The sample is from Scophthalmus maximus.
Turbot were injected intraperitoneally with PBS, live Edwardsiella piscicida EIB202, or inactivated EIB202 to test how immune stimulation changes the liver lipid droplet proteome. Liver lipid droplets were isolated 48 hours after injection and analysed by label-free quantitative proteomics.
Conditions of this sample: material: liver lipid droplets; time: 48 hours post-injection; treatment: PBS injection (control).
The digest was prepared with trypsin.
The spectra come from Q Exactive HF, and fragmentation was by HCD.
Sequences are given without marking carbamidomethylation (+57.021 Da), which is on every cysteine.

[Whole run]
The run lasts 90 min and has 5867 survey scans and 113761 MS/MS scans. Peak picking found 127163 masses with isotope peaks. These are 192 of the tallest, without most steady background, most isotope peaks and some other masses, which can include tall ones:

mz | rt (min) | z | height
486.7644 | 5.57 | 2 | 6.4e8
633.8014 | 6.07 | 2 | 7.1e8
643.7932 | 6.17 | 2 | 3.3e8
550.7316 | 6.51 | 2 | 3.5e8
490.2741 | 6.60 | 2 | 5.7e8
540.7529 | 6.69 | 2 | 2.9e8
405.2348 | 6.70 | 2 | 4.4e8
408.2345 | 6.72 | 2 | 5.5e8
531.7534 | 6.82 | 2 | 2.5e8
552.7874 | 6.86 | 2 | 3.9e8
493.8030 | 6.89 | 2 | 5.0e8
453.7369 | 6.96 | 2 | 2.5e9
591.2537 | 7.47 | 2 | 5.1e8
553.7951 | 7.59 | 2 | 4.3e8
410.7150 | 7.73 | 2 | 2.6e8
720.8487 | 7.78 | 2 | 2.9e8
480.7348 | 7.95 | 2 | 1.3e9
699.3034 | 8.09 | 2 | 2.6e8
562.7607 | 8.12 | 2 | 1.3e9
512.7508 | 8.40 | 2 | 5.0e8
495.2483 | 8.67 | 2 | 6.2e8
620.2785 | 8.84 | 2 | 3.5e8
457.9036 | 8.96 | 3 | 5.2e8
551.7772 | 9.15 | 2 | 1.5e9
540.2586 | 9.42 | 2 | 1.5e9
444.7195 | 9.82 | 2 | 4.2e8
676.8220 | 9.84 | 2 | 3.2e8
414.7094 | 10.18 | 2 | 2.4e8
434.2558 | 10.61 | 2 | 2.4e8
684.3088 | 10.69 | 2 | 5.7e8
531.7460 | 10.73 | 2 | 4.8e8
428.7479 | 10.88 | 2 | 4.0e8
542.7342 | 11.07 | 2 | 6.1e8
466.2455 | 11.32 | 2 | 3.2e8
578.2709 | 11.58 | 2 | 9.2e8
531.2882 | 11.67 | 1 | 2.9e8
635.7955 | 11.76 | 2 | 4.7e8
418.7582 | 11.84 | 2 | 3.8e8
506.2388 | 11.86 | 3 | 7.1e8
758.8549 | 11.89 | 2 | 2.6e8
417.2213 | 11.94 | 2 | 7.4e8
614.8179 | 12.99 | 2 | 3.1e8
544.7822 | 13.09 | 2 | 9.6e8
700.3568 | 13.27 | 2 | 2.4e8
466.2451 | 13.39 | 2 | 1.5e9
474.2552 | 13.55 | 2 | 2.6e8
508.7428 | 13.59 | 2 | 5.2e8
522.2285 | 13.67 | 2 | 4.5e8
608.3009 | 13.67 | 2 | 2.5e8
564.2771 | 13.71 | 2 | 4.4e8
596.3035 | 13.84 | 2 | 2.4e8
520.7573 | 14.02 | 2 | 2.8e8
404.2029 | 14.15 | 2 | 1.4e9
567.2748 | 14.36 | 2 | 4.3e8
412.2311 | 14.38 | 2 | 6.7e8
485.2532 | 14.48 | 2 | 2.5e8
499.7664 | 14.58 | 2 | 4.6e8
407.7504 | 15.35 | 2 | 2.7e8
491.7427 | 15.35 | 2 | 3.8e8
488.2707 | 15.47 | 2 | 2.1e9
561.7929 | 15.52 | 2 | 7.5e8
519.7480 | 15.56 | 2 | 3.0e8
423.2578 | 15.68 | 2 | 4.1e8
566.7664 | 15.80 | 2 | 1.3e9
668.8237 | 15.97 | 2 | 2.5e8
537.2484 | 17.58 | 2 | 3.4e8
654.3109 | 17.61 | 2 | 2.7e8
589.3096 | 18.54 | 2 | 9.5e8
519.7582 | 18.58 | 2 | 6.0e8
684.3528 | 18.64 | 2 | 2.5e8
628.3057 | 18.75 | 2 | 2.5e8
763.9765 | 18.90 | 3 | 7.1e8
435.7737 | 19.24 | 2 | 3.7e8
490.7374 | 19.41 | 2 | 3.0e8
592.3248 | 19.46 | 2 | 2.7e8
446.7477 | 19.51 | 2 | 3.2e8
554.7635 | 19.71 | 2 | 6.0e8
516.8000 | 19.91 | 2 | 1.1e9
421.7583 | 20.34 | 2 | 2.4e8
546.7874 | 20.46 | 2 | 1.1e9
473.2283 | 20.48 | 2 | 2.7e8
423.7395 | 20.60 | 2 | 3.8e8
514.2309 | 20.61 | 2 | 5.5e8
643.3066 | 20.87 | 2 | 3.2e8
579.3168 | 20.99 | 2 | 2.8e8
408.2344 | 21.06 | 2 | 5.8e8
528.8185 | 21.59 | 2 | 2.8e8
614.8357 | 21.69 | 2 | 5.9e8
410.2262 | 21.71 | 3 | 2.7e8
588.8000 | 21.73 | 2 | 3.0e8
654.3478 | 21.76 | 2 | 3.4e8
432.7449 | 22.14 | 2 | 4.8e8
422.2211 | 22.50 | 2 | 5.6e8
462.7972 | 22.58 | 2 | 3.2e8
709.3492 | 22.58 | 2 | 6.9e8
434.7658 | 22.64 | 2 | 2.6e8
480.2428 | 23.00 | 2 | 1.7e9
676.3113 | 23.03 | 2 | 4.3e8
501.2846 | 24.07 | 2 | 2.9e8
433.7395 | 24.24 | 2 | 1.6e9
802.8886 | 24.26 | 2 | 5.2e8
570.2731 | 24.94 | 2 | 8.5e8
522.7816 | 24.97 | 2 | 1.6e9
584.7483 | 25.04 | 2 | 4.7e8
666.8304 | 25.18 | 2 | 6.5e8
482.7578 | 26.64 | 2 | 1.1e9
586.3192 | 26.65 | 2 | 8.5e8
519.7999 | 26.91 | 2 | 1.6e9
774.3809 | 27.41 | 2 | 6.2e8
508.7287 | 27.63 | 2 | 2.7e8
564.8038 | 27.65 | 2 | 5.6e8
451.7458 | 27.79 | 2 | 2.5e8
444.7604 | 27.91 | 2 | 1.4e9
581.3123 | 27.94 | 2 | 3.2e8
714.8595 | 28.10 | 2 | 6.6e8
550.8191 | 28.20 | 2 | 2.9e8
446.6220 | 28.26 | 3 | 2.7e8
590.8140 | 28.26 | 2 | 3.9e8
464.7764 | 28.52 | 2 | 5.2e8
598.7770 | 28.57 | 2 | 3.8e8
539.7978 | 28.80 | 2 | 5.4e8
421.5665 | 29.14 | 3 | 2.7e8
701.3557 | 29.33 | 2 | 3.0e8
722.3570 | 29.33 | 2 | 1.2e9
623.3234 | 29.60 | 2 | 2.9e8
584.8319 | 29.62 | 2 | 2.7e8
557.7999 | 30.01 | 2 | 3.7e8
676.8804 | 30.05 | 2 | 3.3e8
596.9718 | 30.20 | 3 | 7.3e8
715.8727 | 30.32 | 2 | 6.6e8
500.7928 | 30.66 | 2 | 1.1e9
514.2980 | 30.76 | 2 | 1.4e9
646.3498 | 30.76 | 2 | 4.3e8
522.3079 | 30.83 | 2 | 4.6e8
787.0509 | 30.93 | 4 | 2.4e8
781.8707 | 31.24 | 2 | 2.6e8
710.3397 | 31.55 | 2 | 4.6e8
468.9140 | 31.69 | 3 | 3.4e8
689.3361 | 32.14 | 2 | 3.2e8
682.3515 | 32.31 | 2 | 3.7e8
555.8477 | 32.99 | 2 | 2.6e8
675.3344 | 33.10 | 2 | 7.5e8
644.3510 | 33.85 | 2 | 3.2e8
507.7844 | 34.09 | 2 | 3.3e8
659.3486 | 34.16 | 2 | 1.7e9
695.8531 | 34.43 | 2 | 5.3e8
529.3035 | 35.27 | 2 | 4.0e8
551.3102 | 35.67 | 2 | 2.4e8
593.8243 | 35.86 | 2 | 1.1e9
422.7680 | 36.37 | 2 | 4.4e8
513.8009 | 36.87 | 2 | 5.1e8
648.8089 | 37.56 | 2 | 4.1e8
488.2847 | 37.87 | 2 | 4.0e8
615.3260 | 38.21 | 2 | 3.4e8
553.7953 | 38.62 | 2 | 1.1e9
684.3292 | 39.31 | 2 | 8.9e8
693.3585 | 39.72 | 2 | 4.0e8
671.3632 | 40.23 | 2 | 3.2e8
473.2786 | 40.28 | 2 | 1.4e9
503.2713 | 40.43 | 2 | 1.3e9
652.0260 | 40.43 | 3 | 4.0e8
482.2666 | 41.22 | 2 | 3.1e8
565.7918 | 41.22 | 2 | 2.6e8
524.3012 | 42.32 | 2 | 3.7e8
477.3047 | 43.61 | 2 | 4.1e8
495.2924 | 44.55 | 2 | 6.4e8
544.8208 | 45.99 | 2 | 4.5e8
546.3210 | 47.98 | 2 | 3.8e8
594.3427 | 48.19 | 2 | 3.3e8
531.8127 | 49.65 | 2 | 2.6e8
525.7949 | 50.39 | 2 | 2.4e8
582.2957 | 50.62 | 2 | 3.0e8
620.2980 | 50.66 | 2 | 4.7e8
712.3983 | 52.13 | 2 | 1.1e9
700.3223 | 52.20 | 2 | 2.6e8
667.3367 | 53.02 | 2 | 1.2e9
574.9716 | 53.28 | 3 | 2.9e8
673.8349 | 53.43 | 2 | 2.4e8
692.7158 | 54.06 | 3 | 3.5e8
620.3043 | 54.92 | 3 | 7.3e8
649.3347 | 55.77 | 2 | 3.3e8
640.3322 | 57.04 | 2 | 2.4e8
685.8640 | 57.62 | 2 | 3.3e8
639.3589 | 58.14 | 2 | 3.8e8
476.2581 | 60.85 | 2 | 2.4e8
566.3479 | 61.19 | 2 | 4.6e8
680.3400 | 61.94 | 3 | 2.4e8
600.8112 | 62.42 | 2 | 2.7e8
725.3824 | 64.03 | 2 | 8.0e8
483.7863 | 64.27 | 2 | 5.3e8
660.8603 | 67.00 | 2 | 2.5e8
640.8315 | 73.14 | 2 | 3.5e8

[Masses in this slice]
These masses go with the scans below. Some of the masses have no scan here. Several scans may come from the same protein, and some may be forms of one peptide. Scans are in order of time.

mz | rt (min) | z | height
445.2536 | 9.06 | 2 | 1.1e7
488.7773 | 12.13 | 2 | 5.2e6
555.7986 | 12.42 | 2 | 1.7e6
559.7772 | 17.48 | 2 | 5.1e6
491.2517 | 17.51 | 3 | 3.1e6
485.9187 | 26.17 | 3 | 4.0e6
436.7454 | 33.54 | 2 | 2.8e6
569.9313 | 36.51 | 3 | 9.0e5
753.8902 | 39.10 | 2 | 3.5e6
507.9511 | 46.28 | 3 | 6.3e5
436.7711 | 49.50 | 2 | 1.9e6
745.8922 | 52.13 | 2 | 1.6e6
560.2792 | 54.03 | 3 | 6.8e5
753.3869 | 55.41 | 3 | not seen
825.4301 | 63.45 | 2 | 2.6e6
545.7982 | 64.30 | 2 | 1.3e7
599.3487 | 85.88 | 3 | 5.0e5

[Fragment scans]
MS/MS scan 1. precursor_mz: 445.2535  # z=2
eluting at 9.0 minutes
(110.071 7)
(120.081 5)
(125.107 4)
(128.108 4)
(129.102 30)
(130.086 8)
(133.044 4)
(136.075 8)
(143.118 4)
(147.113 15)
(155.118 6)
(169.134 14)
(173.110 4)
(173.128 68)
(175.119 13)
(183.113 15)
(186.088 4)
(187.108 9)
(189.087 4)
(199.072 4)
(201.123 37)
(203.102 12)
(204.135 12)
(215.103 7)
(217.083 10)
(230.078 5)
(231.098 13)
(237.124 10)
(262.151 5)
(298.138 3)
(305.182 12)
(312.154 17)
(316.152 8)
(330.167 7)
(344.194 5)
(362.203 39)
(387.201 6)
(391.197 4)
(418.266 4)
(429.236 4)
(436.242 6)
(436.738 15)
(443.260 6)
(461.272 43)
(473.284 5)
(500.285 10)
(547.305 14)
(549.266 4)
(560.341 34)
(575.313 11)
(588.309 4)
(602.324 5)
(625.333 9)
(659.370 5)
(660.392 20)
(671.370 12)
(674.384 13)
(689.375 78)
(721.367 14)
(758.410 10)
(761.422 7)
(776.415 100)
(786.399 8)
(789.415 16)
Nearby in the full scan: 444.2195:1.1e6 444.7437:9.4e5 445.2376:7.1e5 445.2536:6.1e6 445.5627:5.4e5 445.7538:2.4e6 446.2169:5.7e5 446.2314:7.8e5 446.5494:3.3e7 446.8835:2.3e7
Ions assigned: 147.113 [y1], 204.135 [y2], 305.182 [y3], 362.203 [y4], 461.272 [y5], 560.341 [y6], 689.375 [y7], 776.415 [y8], 201.123 [b2], 330.167 [b3], 429.236 [b4], 129.102 [y1-H2O], 130.086 [y1-NH3], 187.108 [y2-NH3], 344.194 [y4-H2O], 443.260 [y5-H2O], 671.370 [y7-H2O], 758.410 [y8-H2O], 183.113 [b2-H2O], 312.154 [b3-H2O], 173.128 [a2], 436.242 [parent-H2O 2+], 436.738 [parent-NH3 2+], 189.087 [int(SE-CO)], 199.072 [int(SE-H2O)], 217.083 [int(SE)], 298.138 [int(SEV-H2O)], 316.152 [int(SEV)]
Call: LSEVVGTGK
P(correct): 99%

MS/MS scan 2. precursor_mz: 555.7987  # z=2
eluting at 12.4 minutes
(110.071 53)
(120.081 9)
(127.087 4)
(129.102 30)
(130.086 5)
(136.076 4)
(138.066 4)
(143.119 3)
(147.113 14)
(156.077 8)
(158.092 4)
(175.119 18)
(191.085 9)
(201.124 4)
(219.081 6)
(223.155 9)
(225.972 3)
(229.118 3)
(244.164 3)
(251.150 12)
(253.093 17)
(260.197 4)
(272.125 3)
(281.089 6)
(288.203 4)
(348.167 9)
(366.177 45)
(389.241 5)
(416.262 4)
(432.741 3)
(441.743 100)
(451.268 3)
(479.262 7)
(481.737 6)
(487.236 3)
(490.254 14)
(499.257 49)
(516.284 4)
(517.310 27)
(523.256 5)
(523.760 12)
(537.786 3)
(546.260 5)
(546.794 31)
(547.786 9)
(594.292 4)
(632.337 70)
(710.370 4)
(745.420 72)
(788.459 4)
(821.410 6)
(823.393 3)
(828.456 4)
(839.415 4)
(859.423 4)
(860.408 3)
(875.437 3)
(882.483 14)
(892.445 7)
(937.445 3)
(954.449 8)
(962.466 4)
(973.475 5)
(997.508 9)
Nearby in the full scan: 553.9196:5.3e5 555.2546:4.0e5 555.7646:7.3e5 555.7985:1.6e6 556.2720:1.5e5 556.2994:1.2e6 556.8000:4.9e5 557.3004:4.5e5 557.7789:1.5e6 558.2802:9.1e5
Ions assigned: 175.119 [y1], 288.203 [y2], 416.262 [y3], 517.310 [y4], 632.337 [y5], 745.420 [y6], 882.483 [y7], 441.743 [y7 2+], 997.508 [y8], 499.257 [y8 2+], 229.118 [b2], 366.177 [b3], 479.262 [b4], 594.292 [b5], 823.393 [b7], 158.092 [y1-NH3], 432.741 [y7-H2O 2+], 490.254 [y8-H2O 2+], 201.124 [a2], 451.268 [a4], 546.794 [parent-H2O 2+], 223.155 [int(HL-CO)], 251.150 [int(HL)], 253.093 [int(DH)], 110.071 [H immonium]
Call: IDHLDTQIR
P(correct): 99%

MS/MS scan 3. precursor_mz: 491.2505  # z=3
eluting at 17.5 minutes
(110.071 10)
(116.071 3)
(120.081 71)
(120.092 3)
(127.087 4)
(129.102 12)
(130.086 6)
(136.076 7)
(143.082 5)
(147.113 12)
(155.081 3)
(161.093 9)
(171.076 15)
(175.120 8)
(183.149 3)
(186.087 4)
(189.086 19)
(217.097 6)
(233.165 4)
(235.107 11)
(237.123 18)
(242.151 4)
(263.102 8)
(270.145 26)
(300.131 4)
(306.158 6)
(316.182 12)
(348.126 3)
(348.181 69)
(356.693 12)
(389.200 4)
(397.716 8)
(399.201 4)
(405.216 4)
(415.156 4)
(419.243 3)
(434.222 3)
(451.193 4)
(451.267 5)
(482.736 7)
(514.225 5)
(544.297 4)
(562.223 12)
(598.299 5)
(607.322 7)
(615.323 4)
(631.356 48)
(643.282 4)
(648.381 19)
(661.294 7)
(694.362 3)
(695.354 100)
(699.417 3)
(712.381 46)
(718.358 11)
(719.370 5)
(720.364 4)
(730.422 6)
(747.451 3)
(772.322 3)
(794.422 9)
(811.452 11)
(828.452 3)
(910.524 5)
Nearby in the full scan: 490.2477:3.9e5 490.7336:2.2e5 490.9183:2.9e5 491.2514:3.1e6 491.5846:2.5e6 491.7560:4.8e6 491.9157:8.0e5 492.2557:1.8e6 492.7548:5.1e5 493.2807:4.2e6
Ions assigned: 147.113 [y1], 544.297 [y4], 615.323 [y5], 712.381 [y6], 356.693 [y6 2+], 811.452 [y7], 910.524 [y8], 263.102 [b2], 562.223 [b6], 661.294 [b7], 129.102 [y1-H2O], 130.086 [y1-NH3], 598.299 [y5-NH3], 648.381 [y6-CH4SO], 695.354 [y6-NH3], 348.181 [y6-NH3 2+], 747.451 [y7-CH4SO], 794.422 [y7-NH3], 397.716 [y7-NH3 2+], 643.282 [b7-H2O], 235.107 [a2], 186.087 [int(GQ)], 300.131 [int(GGGQ)], 306.158 [int(PAH)], 110.071 [H immonium], 120.081 [F immonium]
Call: FDGGGQVVPAHIM[Oxidation]K
P(correct): 99%

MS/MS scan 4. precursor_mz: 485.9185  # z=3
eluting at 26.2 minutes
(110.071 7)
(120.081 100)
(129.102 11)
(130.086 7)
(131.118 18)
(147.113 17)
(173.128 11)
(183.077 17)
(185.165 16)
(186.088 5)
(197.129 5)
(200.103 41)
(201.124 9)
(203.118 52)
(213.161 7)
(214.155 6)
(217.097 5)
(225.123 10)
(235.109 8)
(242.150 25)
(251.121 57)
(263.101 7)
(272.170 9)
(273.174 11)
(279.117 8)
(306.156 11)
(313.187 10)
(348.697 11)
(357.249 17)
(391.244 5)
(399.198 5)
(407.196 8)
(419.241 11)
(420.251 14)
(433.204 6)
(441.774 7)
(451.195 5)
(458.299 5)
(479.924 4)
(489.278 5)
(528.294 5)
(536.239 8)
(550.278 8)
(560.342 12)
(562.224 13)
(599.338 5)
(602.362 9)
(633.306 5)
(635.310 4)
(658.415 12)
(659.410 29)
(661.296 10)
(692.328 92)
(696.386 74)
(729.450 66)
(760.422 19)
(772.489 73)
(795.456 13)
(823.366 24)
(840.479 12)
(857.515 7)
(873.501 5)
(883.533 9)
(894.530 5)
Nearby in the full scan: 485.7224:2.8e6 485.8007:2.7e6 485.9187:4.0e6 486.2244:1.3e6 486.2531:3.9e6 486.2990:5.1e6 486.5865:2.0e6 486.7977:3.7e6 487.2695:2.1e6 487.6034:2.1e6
Relative to scan 3, the neutral mass is about 16.00 Da lighter. The peaks in common include scan 3's b2, b6, b7 and y1. Moved by the same mass, divided by the ion's charge: scan 3's y4 to 528.294, y5 to 599.338, y6 to 696.386, y6 2+ to 348.697, y7 to 795.456.
Ions assigned: 147.113 [y1], 391.244 [y3], 528.294 [y4], 599.338 [y5], 696.386 [y6], 348.697 [y6 2+], 795.456 [y7], 894.530 [y8], 263.101 [b2], 562.224 [b6], 661.296 [b7], 129.102 [y1-H2O], 130.086 [y1-NH3], 235.109 [a2], 479.924 [parent-H2O 3+], 306.156 [int(PAH)], 419.241 [int(PAHI)], 550.278 [int(PAHIM)], 110.071 [H immonium], 120.081 [F immonium]
Call: FDGGGQVVPAHIMK
P(correct): 99%
Likely co-fragmented peptide: FMGVEMEK/2 at m/z 485.72, with 279.117 [b2], 407.196 [y3], 536.239 [y4], 635.310 [y5], 692.328 [y6], 823.366 [y7]

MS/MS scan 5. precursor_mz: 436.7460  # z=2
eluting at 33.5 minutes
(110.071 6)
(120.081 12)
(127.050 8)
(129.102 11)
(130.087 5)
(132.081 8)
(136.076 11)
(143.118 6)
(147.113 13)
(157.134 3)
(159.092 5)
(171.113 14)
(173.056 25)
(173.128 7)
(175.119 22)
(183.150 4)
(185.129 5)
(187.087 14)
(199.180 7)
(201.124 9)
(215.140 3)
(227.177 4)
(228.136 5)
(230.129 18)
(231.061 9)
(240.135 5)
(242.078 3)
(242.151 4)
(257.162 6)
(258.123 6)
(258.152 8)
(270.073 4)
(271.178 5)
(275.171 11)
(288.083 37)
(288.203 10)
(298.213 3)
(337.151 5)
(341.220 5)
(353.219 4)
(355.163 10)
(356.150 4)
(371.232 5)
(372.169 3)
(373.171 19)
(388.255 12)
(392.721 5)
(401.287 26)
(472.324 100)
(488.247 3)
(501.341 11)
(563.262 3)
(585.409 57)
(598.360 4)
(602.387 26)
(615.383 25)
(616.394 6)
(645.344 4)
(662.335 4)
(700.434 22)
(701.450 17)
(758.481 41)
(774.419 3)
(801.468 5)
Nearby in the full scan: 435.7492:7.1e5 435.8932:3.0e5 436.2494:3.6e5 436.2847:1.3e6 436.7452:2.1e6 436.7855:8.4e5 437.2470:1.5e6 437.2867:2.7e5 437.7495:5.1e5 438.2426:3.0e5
Ions assigned: 147.113 [y1], 275.171 [y2], 388.255 [y3], 501.341 [y4], 615.383 [y5], 129.102 [y1-H2O], 130.087 [y1-NH3], 257.162 [y2-H2O], 371.232 [y3-NH3], 598.360 [y5-NH3]
Call: QENLLQK
P(correct): 75%

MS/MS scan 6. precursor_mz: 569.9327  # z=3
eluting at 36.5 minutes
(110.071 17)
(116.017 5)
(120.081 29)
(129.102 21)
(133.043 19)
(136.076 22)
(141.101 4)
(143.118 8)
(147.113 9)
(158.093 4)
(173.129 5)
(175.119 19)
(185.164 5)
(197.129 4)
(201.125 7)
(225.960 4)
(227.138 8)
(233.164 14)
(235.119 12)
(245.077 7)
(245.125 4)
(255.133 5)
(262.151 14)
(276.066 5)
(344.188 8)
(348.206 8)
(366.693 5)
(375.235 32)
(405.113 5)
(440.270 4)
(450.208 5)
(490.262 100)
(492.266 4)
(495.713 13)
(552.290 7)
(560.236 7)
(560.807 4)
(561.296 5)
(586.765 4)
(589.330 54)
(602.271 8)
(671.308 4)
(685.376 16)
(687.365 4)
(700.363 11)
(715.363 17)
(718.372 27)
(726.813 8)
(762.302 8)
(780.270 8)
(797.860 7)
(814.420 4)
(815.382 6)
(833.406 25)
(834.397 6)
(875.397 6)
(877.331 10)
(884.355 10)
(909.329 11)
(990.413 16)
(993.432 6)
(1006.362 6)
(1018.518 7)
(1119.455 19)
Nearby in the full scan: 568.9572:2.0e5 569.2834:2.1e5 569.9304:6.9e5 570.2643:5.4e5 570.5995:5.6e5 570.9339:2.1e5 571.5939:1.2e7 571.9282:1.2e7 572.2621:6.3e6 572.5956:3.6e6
Ions assigned: 175.119 [y1], 262.151 [y2], 375.235 [y3], 490.262 [y4], 589.330 [y5], 718.372 [y6], 833.406 [y7], 993.432 [y8], 797.860 [y13 2+], 348.206 [b3], 552.290 [b5], 715.363 [b6], 875.397 [b7], 990.413 [b8], 495.713 [b8 2+], 1119.455 [b9], 560.236 [b9 2+], 158.093 [y1-NH3], 245.125 [y2-NH3], 700.363 [y6-H2O], 815.382 [y7-H2O], 687.365 [a6], 173.129 [int(LS-CO)], 201.125 [int(LS)], 235.119 [int(PH)], 245.077 [int(DE)], 276.066 [int(CD)], 602.271 [int(PHFGY)], 762.302 [int(PHFGYC)], 110.071 [H immonium], 120.081 [F immonium], 133.043 [C(cam) immonium], 136.076 [Y immonium]
Call: IPHFGYCDEVDLSR
P(correct): 99%

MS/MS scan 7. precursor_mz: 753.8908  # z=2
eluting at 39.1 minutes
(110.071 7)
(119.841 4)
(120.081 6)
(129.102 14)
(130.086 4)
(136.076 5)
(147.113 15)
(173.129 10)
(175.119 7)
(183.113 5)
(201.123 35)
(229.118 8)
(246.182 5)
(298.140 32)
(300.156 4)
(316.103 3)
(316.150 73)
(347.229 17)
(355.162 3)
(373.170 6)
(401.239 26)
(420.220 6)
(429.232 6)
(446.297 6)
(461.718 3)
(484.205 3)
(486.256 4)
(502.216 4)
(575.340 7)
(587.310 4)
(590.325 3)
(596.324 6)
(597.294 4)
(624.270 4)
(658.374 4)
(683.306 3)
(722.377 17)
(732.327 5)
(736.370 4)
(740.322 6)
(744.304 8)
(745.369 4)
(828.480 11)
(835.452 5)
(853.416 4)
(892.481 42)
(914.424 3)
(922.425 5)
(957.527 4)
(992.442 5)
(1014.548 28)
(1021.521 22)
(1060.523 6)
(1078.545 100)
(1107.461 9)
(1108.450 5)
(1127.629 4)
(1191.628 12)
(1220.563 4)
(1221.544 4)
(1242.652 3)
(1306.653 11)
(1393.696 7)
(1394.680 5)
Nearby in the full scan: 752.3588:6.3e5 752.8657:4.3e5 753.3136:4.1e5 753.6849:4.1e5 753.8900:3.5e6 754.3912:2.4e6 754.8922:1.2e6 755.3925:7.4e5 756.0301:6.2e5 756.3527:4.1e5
Ions assigned: 147.113 [y1], 246.182 [y2], 347.229 [y3], 446.297 [y4], 575.340 [y5], 722.377 [y6], 835.452 [y7], 892.481 [y8], 1021.521 [y9], 1078.545 [y10], 1191.628 [y11], 596.324 [y11 2+], 1306.653 [y12], 1393.696 [y13], 201.123 [b2], 316.150 [b3], 429.232 [b4], 486.256 [b5], 129.102 [y1-H2O], 130.086 [y1-NH3], 658.374 [y6-CH4SO], 828.480 [y8-CH4SO], 957.527 [y9-CH4SO], 1014.548 [y10-CH4SO], 1127.629 [y11-CH4SO], 587.310 [y11-H2O 2+], 1242.652 [y12-CH4SO], 183.113 [b2-H2O], 298.140 [b3-H2O], 914.424 [b9-H2O], 173.129 [a2], 401.239 [a4], 745.369 [parent-NH3 2+], 229.118 [int(DI)], 300.156 [int(IGE)], 373.170 [int(SDIG)]
Call: LSDIGEGIM[Oxidation]EVTVK
P(correct): 99%

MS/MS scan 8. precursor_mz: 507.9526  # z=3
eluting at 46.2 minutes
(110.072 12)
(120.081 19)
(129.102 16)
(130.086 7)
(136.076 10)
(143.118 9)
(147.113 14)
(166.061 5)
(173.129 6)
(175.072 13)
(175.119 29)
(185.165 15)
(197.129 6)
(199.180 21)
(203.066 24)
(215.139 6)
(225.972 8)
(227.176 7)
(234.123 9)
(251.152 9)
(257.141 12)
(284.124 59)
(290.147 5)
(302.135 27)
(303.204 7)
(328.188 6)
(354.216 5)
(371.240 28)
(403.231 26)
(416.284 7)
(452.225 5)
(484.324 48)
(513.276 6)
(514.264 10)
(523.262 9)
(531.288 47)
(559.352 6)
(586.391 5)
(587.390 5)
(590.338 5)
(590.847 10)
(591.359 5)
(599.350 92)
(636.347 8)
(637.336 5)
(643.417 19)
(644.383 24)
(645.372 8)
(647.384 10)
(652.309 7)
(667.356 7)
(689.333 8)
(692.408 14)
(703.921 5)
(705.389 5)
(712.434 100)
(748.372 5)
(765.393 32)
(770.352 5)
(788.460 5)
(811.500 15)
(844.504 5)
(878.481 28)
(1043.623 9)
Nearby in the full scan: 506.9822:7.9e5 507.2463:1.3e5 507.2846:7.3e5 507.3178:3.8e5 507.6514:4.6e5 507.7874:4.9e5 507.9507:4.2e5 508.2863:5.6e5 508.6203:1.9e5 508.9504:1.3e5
Ions assigned: 175.119 [y1], 290.147 [y2], 403.231 [y3], 531.288 [y4], 452.225 [b4], 523.262 [b5], 636.347 [b6], 765.393 [b7], 878.481 [b8], 513.276 [y4-H2O], 514.264 [y4-NH3], 257.141 [y4-H2O 2+], 748.372 [b7-NH3], 110.072 [H immonium]
Call: LNSHALELLQLDR
P(correct): 99%
Likely co-fragmented peptide: DSVLDLPVR/2 at m/z 507.28, with 203.066 [b2], 302.135 [b3], 371.240 [y3], 484.324 [y4], 599.350 [y5], 712.434 [y6], 811.500 [y7]

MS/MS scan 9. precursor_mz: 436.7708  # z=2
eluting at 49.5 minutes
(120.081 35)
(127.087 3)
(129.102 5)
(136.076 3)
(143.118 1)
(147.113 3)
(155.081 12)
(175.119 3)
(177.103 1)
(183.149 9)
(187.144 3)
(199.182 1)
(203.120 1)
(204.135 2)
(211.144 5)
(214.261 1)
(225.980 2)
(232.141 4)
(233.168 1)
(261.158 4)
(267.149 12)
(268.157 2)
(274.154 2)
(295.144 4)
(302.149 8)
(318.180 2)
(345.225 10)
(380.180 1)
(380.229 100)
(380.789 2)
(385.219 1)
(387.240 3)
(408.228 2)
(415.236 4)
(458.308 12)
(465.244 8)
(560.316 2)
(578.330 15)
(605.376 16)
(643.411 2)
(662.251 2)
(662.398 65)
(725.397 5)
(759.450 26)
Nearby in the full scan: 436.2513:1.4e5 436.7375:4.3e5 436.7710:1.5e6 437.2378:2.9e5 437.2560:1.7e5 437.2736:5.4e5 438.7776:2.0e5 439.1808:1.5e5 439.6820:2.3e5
Ions assigned: 175.119 [y1], 232.141 [y2], 345.225 [y3], 458.308 [y4], 605.376 [y5], 662.398 [y6], 759.450 [y7], 380.229 [y7 2+], 211.144 [b2], 415.236 [b4], 183.149 [a2], 387.240 [a4], 127.087 [int(PG-CO)], 155.081 [int(PG)], 261.158 [int(FL)], 302.149 [int(PGF)], 318.180 [int(GFL)], 120.081 [F immonium]
Call: LPGFLIGR
P(correct): 99%

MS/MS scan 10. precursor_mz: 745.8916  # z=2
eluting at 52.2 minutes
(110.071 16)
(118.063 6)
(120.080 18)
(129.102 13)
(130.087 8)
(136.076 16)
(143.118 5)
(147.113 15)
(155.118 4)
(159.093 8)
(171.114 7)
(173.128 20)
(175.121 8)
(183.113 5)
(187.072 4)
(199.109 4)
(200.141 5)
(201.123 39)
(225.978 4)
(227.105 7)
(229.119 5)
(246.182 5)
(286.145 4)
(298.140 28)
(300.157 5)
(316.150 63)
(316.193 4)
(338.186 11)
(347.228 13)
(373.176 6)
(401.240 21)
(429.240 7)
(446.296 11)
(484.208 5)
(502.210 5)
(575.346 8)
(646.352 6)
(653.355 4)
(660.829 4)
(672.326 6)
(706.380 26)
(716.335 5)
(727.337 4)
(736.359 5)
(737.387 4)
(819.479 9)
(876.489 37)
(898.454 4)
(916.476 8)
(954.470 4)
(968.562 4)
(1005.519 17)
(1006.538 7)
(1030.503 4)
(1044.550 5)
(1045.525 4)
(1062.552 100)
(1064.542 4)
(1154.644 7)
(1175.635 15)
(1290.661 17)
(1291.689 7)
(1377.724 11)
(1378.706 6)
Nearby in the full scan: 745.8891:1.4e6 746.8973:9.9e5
Relative to scan 7, this peptide measures about 16.00 Da lighter. The peaks in common include that scan's b2, b3, b4, y1, y2, y3, y4 and y5. Moved by the same mass: that scan's y6 to 706.380, y8 to 876.489, y9 to 1005.519, y10 to 1062.552, y11 to 1175.635.
Ions assigned: 147.113 [y1], 246.182 [y2], 347.228 [y3], 446.296 [y4], 575.346 [y5], 706.380 [y6], 876.489 [y8], 1005.519 [y9], 1062.552 [y10], 1175.635 [y11], 1290.661 [y12], 201.123 [b2], 316.150 [b3], 429.240 [b4], 672.326 [b7], 129.102 [y1-H2O], 130.087 [y1-NH3], 1044.550 [y10-H2O], 1045.525 [y10-NH3], 183.113 [b2-H2O], 298.140 [b3-H2O], 173.128 [a2], 401.240 [a4], 737.387 [parent-NH3 2+], 143.118 [int(IG-CO)], 171.114 [int(IG)], 187.072 [int(GE)], 229.119 [int(DI)], 300.157 [int(IGE)]
Call: LSDIGEGIMEVTVK
P(correct): 99%

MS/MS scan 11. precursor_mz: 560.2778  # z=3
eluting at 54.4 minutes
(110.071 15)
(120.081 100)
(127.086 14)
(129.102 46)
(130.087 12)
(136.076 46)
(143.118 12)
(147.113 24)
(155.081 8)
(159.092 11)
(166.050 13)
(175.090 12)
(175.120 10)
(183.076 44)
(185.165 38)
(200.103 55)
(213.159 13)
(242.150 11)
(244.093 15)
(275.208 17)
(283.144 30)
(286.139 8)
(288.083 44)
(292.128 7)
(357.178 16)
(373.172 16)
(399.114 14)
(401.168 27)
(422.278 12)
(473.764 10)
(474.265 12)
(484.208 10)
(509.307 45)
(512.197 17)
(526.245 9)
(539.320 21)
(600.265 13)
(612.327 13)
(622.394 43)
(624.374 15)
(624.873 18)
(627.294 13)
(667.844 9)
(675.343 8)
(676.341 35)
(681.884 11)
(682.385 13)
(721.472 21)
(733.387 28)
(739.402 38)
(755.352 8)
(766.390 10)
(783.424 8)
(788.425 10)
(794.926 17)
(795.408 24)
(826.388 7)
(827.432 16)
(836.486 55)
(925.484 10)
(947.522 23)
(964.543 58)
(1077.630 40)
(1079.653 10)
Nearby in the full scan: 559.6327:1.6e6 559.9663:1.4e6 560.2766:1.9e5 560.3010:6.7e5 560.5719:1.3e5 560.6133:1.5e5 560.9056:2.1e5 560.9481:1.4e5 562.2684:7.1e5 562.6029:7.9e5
Ions assigned: 147.113 [y1], 827.432 [y7], 766.390 [y12 2+], 129.102 [y1-H2O], 130.087 [y1-NH3], 676.341 [y11-NH3 2+], 283.144 [a2], 286.139 [int(VEG)], 110.071 [H immonium], 120.081 [F immonium], 136.076 [Y immonium]
Call: FYQLYHTFVEGFK
P(correct): 30%

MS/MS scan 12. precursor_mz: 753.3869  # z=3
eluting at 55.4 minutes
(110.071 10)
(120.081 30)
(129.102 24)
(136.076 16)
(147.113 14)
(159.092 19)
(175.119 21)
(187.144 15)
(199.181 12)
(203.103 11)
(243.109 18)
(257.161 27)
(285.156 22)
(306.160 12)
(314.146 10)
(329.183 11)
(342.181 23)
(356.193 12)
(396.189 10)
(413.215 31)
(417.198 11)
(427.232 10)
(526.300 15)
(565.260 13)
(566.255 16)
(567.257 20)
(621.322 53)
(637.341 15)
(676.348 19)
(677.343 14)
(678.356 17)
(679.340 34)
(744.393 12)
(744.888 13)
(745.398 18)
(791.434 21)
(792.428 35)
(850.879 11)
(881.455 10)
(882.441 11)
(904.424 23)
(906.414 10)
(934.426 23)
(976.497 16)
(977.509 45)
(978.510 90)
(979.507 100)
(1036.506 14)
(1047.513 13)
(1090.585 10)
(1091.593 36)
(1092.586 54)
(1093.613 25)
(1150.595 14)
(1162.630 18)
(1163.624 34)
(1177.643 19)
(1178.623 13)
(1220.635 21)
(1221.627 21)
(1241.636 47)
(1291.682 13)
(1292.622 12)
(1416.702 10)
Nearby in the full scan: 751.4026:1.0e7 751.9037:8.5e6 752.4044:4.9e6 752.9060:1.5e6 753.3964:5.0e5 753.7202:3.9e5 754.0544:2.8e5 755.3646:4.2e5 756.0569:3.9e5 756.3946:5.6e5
Ions assigned: none
Call: unassigned

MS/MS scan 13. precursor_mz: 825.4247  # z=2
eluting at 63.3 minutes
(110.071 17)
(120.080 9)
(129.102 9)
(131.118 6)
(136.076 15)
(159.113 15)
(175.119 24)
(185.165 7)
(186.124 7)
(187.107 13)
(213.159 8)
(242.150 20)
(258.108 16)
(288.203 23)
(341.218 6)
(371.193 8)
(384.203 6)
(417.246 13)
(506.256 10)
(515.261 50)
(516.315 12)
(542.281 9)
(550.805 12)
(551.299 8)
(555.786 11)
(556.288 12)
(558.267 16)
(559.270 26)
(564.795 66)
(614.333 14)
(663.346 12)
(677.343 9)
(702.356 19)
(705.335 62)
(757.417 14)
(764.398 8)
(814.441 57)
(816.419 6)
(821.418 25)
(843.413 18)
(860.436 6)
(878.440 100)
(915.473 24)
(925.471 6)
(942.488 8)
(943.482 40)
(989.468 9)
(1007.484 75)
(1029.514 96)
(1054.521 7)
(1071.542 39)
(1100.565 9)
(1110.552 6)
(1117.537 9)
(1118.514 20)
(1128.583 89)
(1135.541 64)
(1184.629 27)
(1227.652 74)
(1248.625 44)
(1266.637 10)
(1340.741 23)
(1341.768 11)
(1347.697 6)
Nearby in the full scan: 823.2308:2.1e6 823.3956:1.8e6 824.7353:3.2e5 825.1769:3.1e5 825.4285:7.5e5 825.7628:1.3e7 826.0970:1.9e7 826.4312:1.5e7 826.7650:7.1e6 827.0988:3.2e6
Ions assigned: none
Call: no peptide assigned
A peptide near this m/z would explain some peaks: SVYAHFPINVVIQEGGTM[Oxidation]VEIR/3 at m/z 825.76, with 175.119 [y1], 187.107 [b2], 288.203 [y2], 417.246 [y3], 516.315 [y4], 558.267 [b5], 663.346 [y5], 705.335 [b6], 764.398 [y6], 821.418 [y7], 878.440 [y8], 915.473 [b8], 1007.484 [y9], 1029.514 [b9], 1128.583 [b10], 1135.541 [y10], 1227.652 [b11], 1248.625 [y11], 1340.741 [b12], 1347.697 [y12]

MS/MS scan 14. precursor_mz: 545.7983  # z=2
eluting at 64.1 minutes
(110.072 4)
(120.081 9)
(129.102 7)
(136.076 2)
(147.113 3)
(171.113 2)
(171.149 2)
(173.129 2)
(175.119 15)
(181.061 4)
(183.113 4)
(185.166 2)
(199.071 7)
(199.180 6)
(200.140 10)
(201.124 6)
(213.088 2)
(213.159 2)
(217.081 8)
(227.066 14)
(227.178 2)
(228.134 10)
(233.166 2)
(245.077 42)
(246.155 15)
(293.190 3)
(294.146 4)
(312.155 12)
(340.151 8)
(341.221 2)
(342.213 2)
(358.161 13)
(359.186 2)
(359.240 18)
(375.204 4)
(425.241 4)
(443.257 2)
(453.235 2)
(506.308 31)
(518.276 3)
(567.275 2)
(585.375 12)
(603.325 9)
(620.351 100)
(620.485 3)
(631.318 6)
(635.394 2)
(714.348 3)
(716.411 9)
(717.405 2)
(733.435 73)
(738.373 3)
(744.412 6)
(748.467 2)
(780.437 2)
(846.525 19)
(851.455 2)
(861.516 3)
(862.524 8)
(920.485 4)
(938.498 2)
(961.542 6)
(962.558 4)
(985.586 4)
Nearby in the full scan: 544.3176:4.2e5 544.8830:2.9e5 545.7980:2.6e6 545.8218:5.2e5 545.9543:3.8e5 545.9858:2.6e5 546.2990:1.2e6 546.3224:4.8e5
Ions assigned: 175.119 [y1], 246.155 [y2], 359.240 [y3], 506.308 [y4], 620.351 [y5], 733.435 [y6], 846.525 [y7], 961.542 [y8], 245.077 [b2], 358.161 [b3], 342.213 [y3-NH3], 603.325 [y5-NH3], 716.411 [y6-NH3], 227.066 [b2-H2O], 340.151 [b3-H2O], 453.235 [b4-H2O], 567.275 [b5-H2O], 714.348 [b6-H2O], 217.081 [a2], 199.180 [int(IL-CO)], 200.140 [int(LN-CO)], 227.178 [int(IL)], 228.134 [int(LN)], 341.221 [int(ILN)], 375.204 [int(LNF)], 120.081 [F immonium]
Call: EDILNFLAR
P(correct): 99%

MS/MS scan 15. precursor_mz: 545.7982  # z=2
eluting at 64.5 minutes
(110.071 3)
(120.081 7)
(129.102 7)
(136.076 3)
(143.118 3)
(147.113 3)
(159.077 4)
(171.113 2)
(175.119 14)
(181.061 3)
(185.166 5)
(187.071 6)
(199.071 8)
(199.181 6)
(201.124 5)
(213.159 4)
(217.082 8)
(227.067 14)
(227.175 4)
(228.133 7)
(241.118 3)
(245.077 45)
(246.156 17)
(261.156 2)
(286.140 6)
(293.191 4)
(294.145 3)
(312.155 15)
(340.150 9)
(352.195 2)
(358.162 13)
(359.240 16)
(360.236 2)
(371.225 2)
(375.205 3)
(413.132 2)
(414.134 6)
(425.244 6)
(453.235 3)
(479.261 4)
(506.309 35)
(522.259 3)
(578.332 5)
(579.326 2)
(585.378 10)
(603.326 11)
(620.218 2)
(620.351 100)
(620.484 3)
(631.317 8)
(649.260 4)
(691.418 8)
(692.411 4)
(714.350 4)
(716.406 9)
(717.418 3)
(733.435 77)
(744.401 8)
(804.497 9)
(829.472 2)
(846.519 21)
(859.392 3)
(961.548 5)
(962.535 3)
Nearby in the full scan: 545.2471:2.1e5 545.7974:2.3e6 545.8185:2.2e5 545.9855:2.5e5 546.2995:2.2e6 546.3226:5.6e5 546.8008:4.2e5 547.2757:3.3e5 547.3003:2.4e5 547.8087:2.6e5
Same precursor as scan 14 and at about the same time. The peaks in common include that scan's y1, y2, y3, y4, y5, y6, y7 and y8.
Ions assigned: 175.119 [y1], 246.156 [y2], 359.240 [y3], 506.309 [y4], 620.351 [y5], 733.435 [y6], 846.519 [y7], 961.548 [y8], 245.077 [b2], 358.162 [b3], 603.326 [y5-NH3], 716.406 [y6-NH3], 227.067 [b2-H2O], 340.150 [b3-H2O], 453.235 [b4-H2O], 714.350 [b6-H2O], 217.082 [a2], 199.181 [int(IL-CO)], 227.175 [int(IL)], 228.133 [int(LN)], 375.205 [int(LNF)], 120.081 [F immonium]
Call: EDILNFLAR
P(correct): 99%

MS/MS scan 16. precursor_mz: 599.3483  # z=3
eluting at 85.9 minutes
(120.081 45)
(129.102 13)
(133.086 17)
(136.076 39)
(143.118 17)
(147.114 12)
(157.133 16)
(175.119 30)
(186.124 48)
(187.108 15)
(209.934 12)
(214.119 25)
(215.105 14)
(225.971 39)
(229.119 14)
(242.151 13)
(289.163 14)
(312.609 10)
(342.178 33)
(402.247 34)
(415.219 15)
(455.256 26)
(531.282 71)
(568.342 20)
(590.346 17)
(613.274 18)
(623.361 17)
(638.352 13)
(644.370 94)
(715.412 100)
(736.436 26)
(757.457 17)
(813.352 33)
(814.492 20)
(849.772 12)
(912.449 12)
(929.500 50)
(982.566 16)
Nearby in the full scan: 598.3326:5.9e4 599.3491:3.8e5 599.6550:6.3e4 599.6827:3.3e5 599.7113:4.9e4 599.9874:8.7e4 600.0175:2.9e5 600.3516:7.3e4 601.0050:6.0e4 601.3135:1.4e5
Ions assigned: 175.119 [y1], 289.163 [y2], 402.247 [y3], 531.282 [y4], 644.370 [y5], 715.412 [y6], 814.492 [y7], 929.500 [y8], 214.119 [b2], 342.178 [b3], 455.256 [b4], 568.342 [b5], 982.566 [b9], 638.352 [b6-NH3], 736.436 [b7-H2O], 186.124 [a2], 187.108 [int(SV)], 215.105 [int(DV)], 229.119 [int(LD)], 242.151 [int(QL)], 415.219 [int(SVLD)]
Call: NVQLLSVLDVALELNR
P(correct): 99%

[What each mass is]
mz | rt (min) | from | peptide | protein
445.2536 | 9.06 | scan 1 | LSEVVGTGK | Dihydrolipoamide acetyltransferase component of pyruvate dehydrogenase complex (A0A2U9C1C2)
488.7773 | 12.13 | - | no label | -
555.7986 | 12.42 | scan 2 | IDHLDTQIR | bri3bp
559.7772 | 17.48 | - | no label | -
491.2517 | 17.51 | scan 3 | FDGGGQVVPAHIM[Oxidation]K | Dihydrolipoamide acetyltransferase component of pyruvate dehydrogenase complex (A0A2U9C1C2)
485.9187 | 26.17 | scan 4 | FDGGGQVVPAHIMK | Dihydrolipoamide acetyltransferase component of pyruvate dehydrogenase complex (A0A2U9C1C2)
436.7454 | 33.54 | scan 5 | QENLLQK (uncertain) | -
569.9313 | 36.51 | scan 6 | IPHFGYCDEVDLSR | Dihydrolipoamide acetyltransferase component of pyruvate dehydrogenase complex (A0A2U9C1C2)
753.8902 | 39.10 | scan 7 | LSDIGEGIM[Oxidation]EVTVK | Dihydrolipoamide acetyltransferase component of pyruvate dehydrogenase complex (A0A2U9C1C2)
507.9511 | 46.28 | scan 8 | LNSHALELLQLDR | letmd1
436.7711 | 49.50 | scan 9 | LPGFLIGR | letmd1
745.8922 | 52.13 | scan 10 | LSDIGEGIMEVTVK | Dihydrolipoamide acetyltransferase component of pyruvate dehydrogenase complex (A0A2U9C1C2)
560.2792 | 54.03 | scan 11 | FYQLYHTFVEGFK (only a guess) | letmd1, if the peptide is right
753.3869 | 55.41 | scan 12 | no label | -
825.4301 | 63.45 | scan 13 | no label | -
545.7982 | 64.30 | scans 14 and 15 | EDILNFLAR | Dihydrolipoamide acetyltransferase component of pyruvate dehydrogenase complex (A0A2U9C1C2)
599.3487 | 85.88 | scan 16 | NVQLLSVLDVALELNR | Dihydrolipoamide acetyltransferase component of pyruvate dehydrogenase complex (A0A2U9C1C2)

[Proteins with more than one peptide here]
- Scans 1, 3, 4, 6, 7, 10, 14, 15 and 16: 6 peptides of Dihydrolipoamide acetyltransferase component of pyruvate dehydrogenase complex (F2P81_005084, A0A2U9C1C2). These scans cover residues 69-82, 190-198, 205-213, 287-300, 375-390 and 446-459 of its 496 residues.
- Scans 8 and 9: 2 peptides of LETM1 domain containing 1 (letmd1, A0A8D3BH52). These scans cover residues 276-283 and 285-297 of its 372 residues. Scan 11 may belong here too.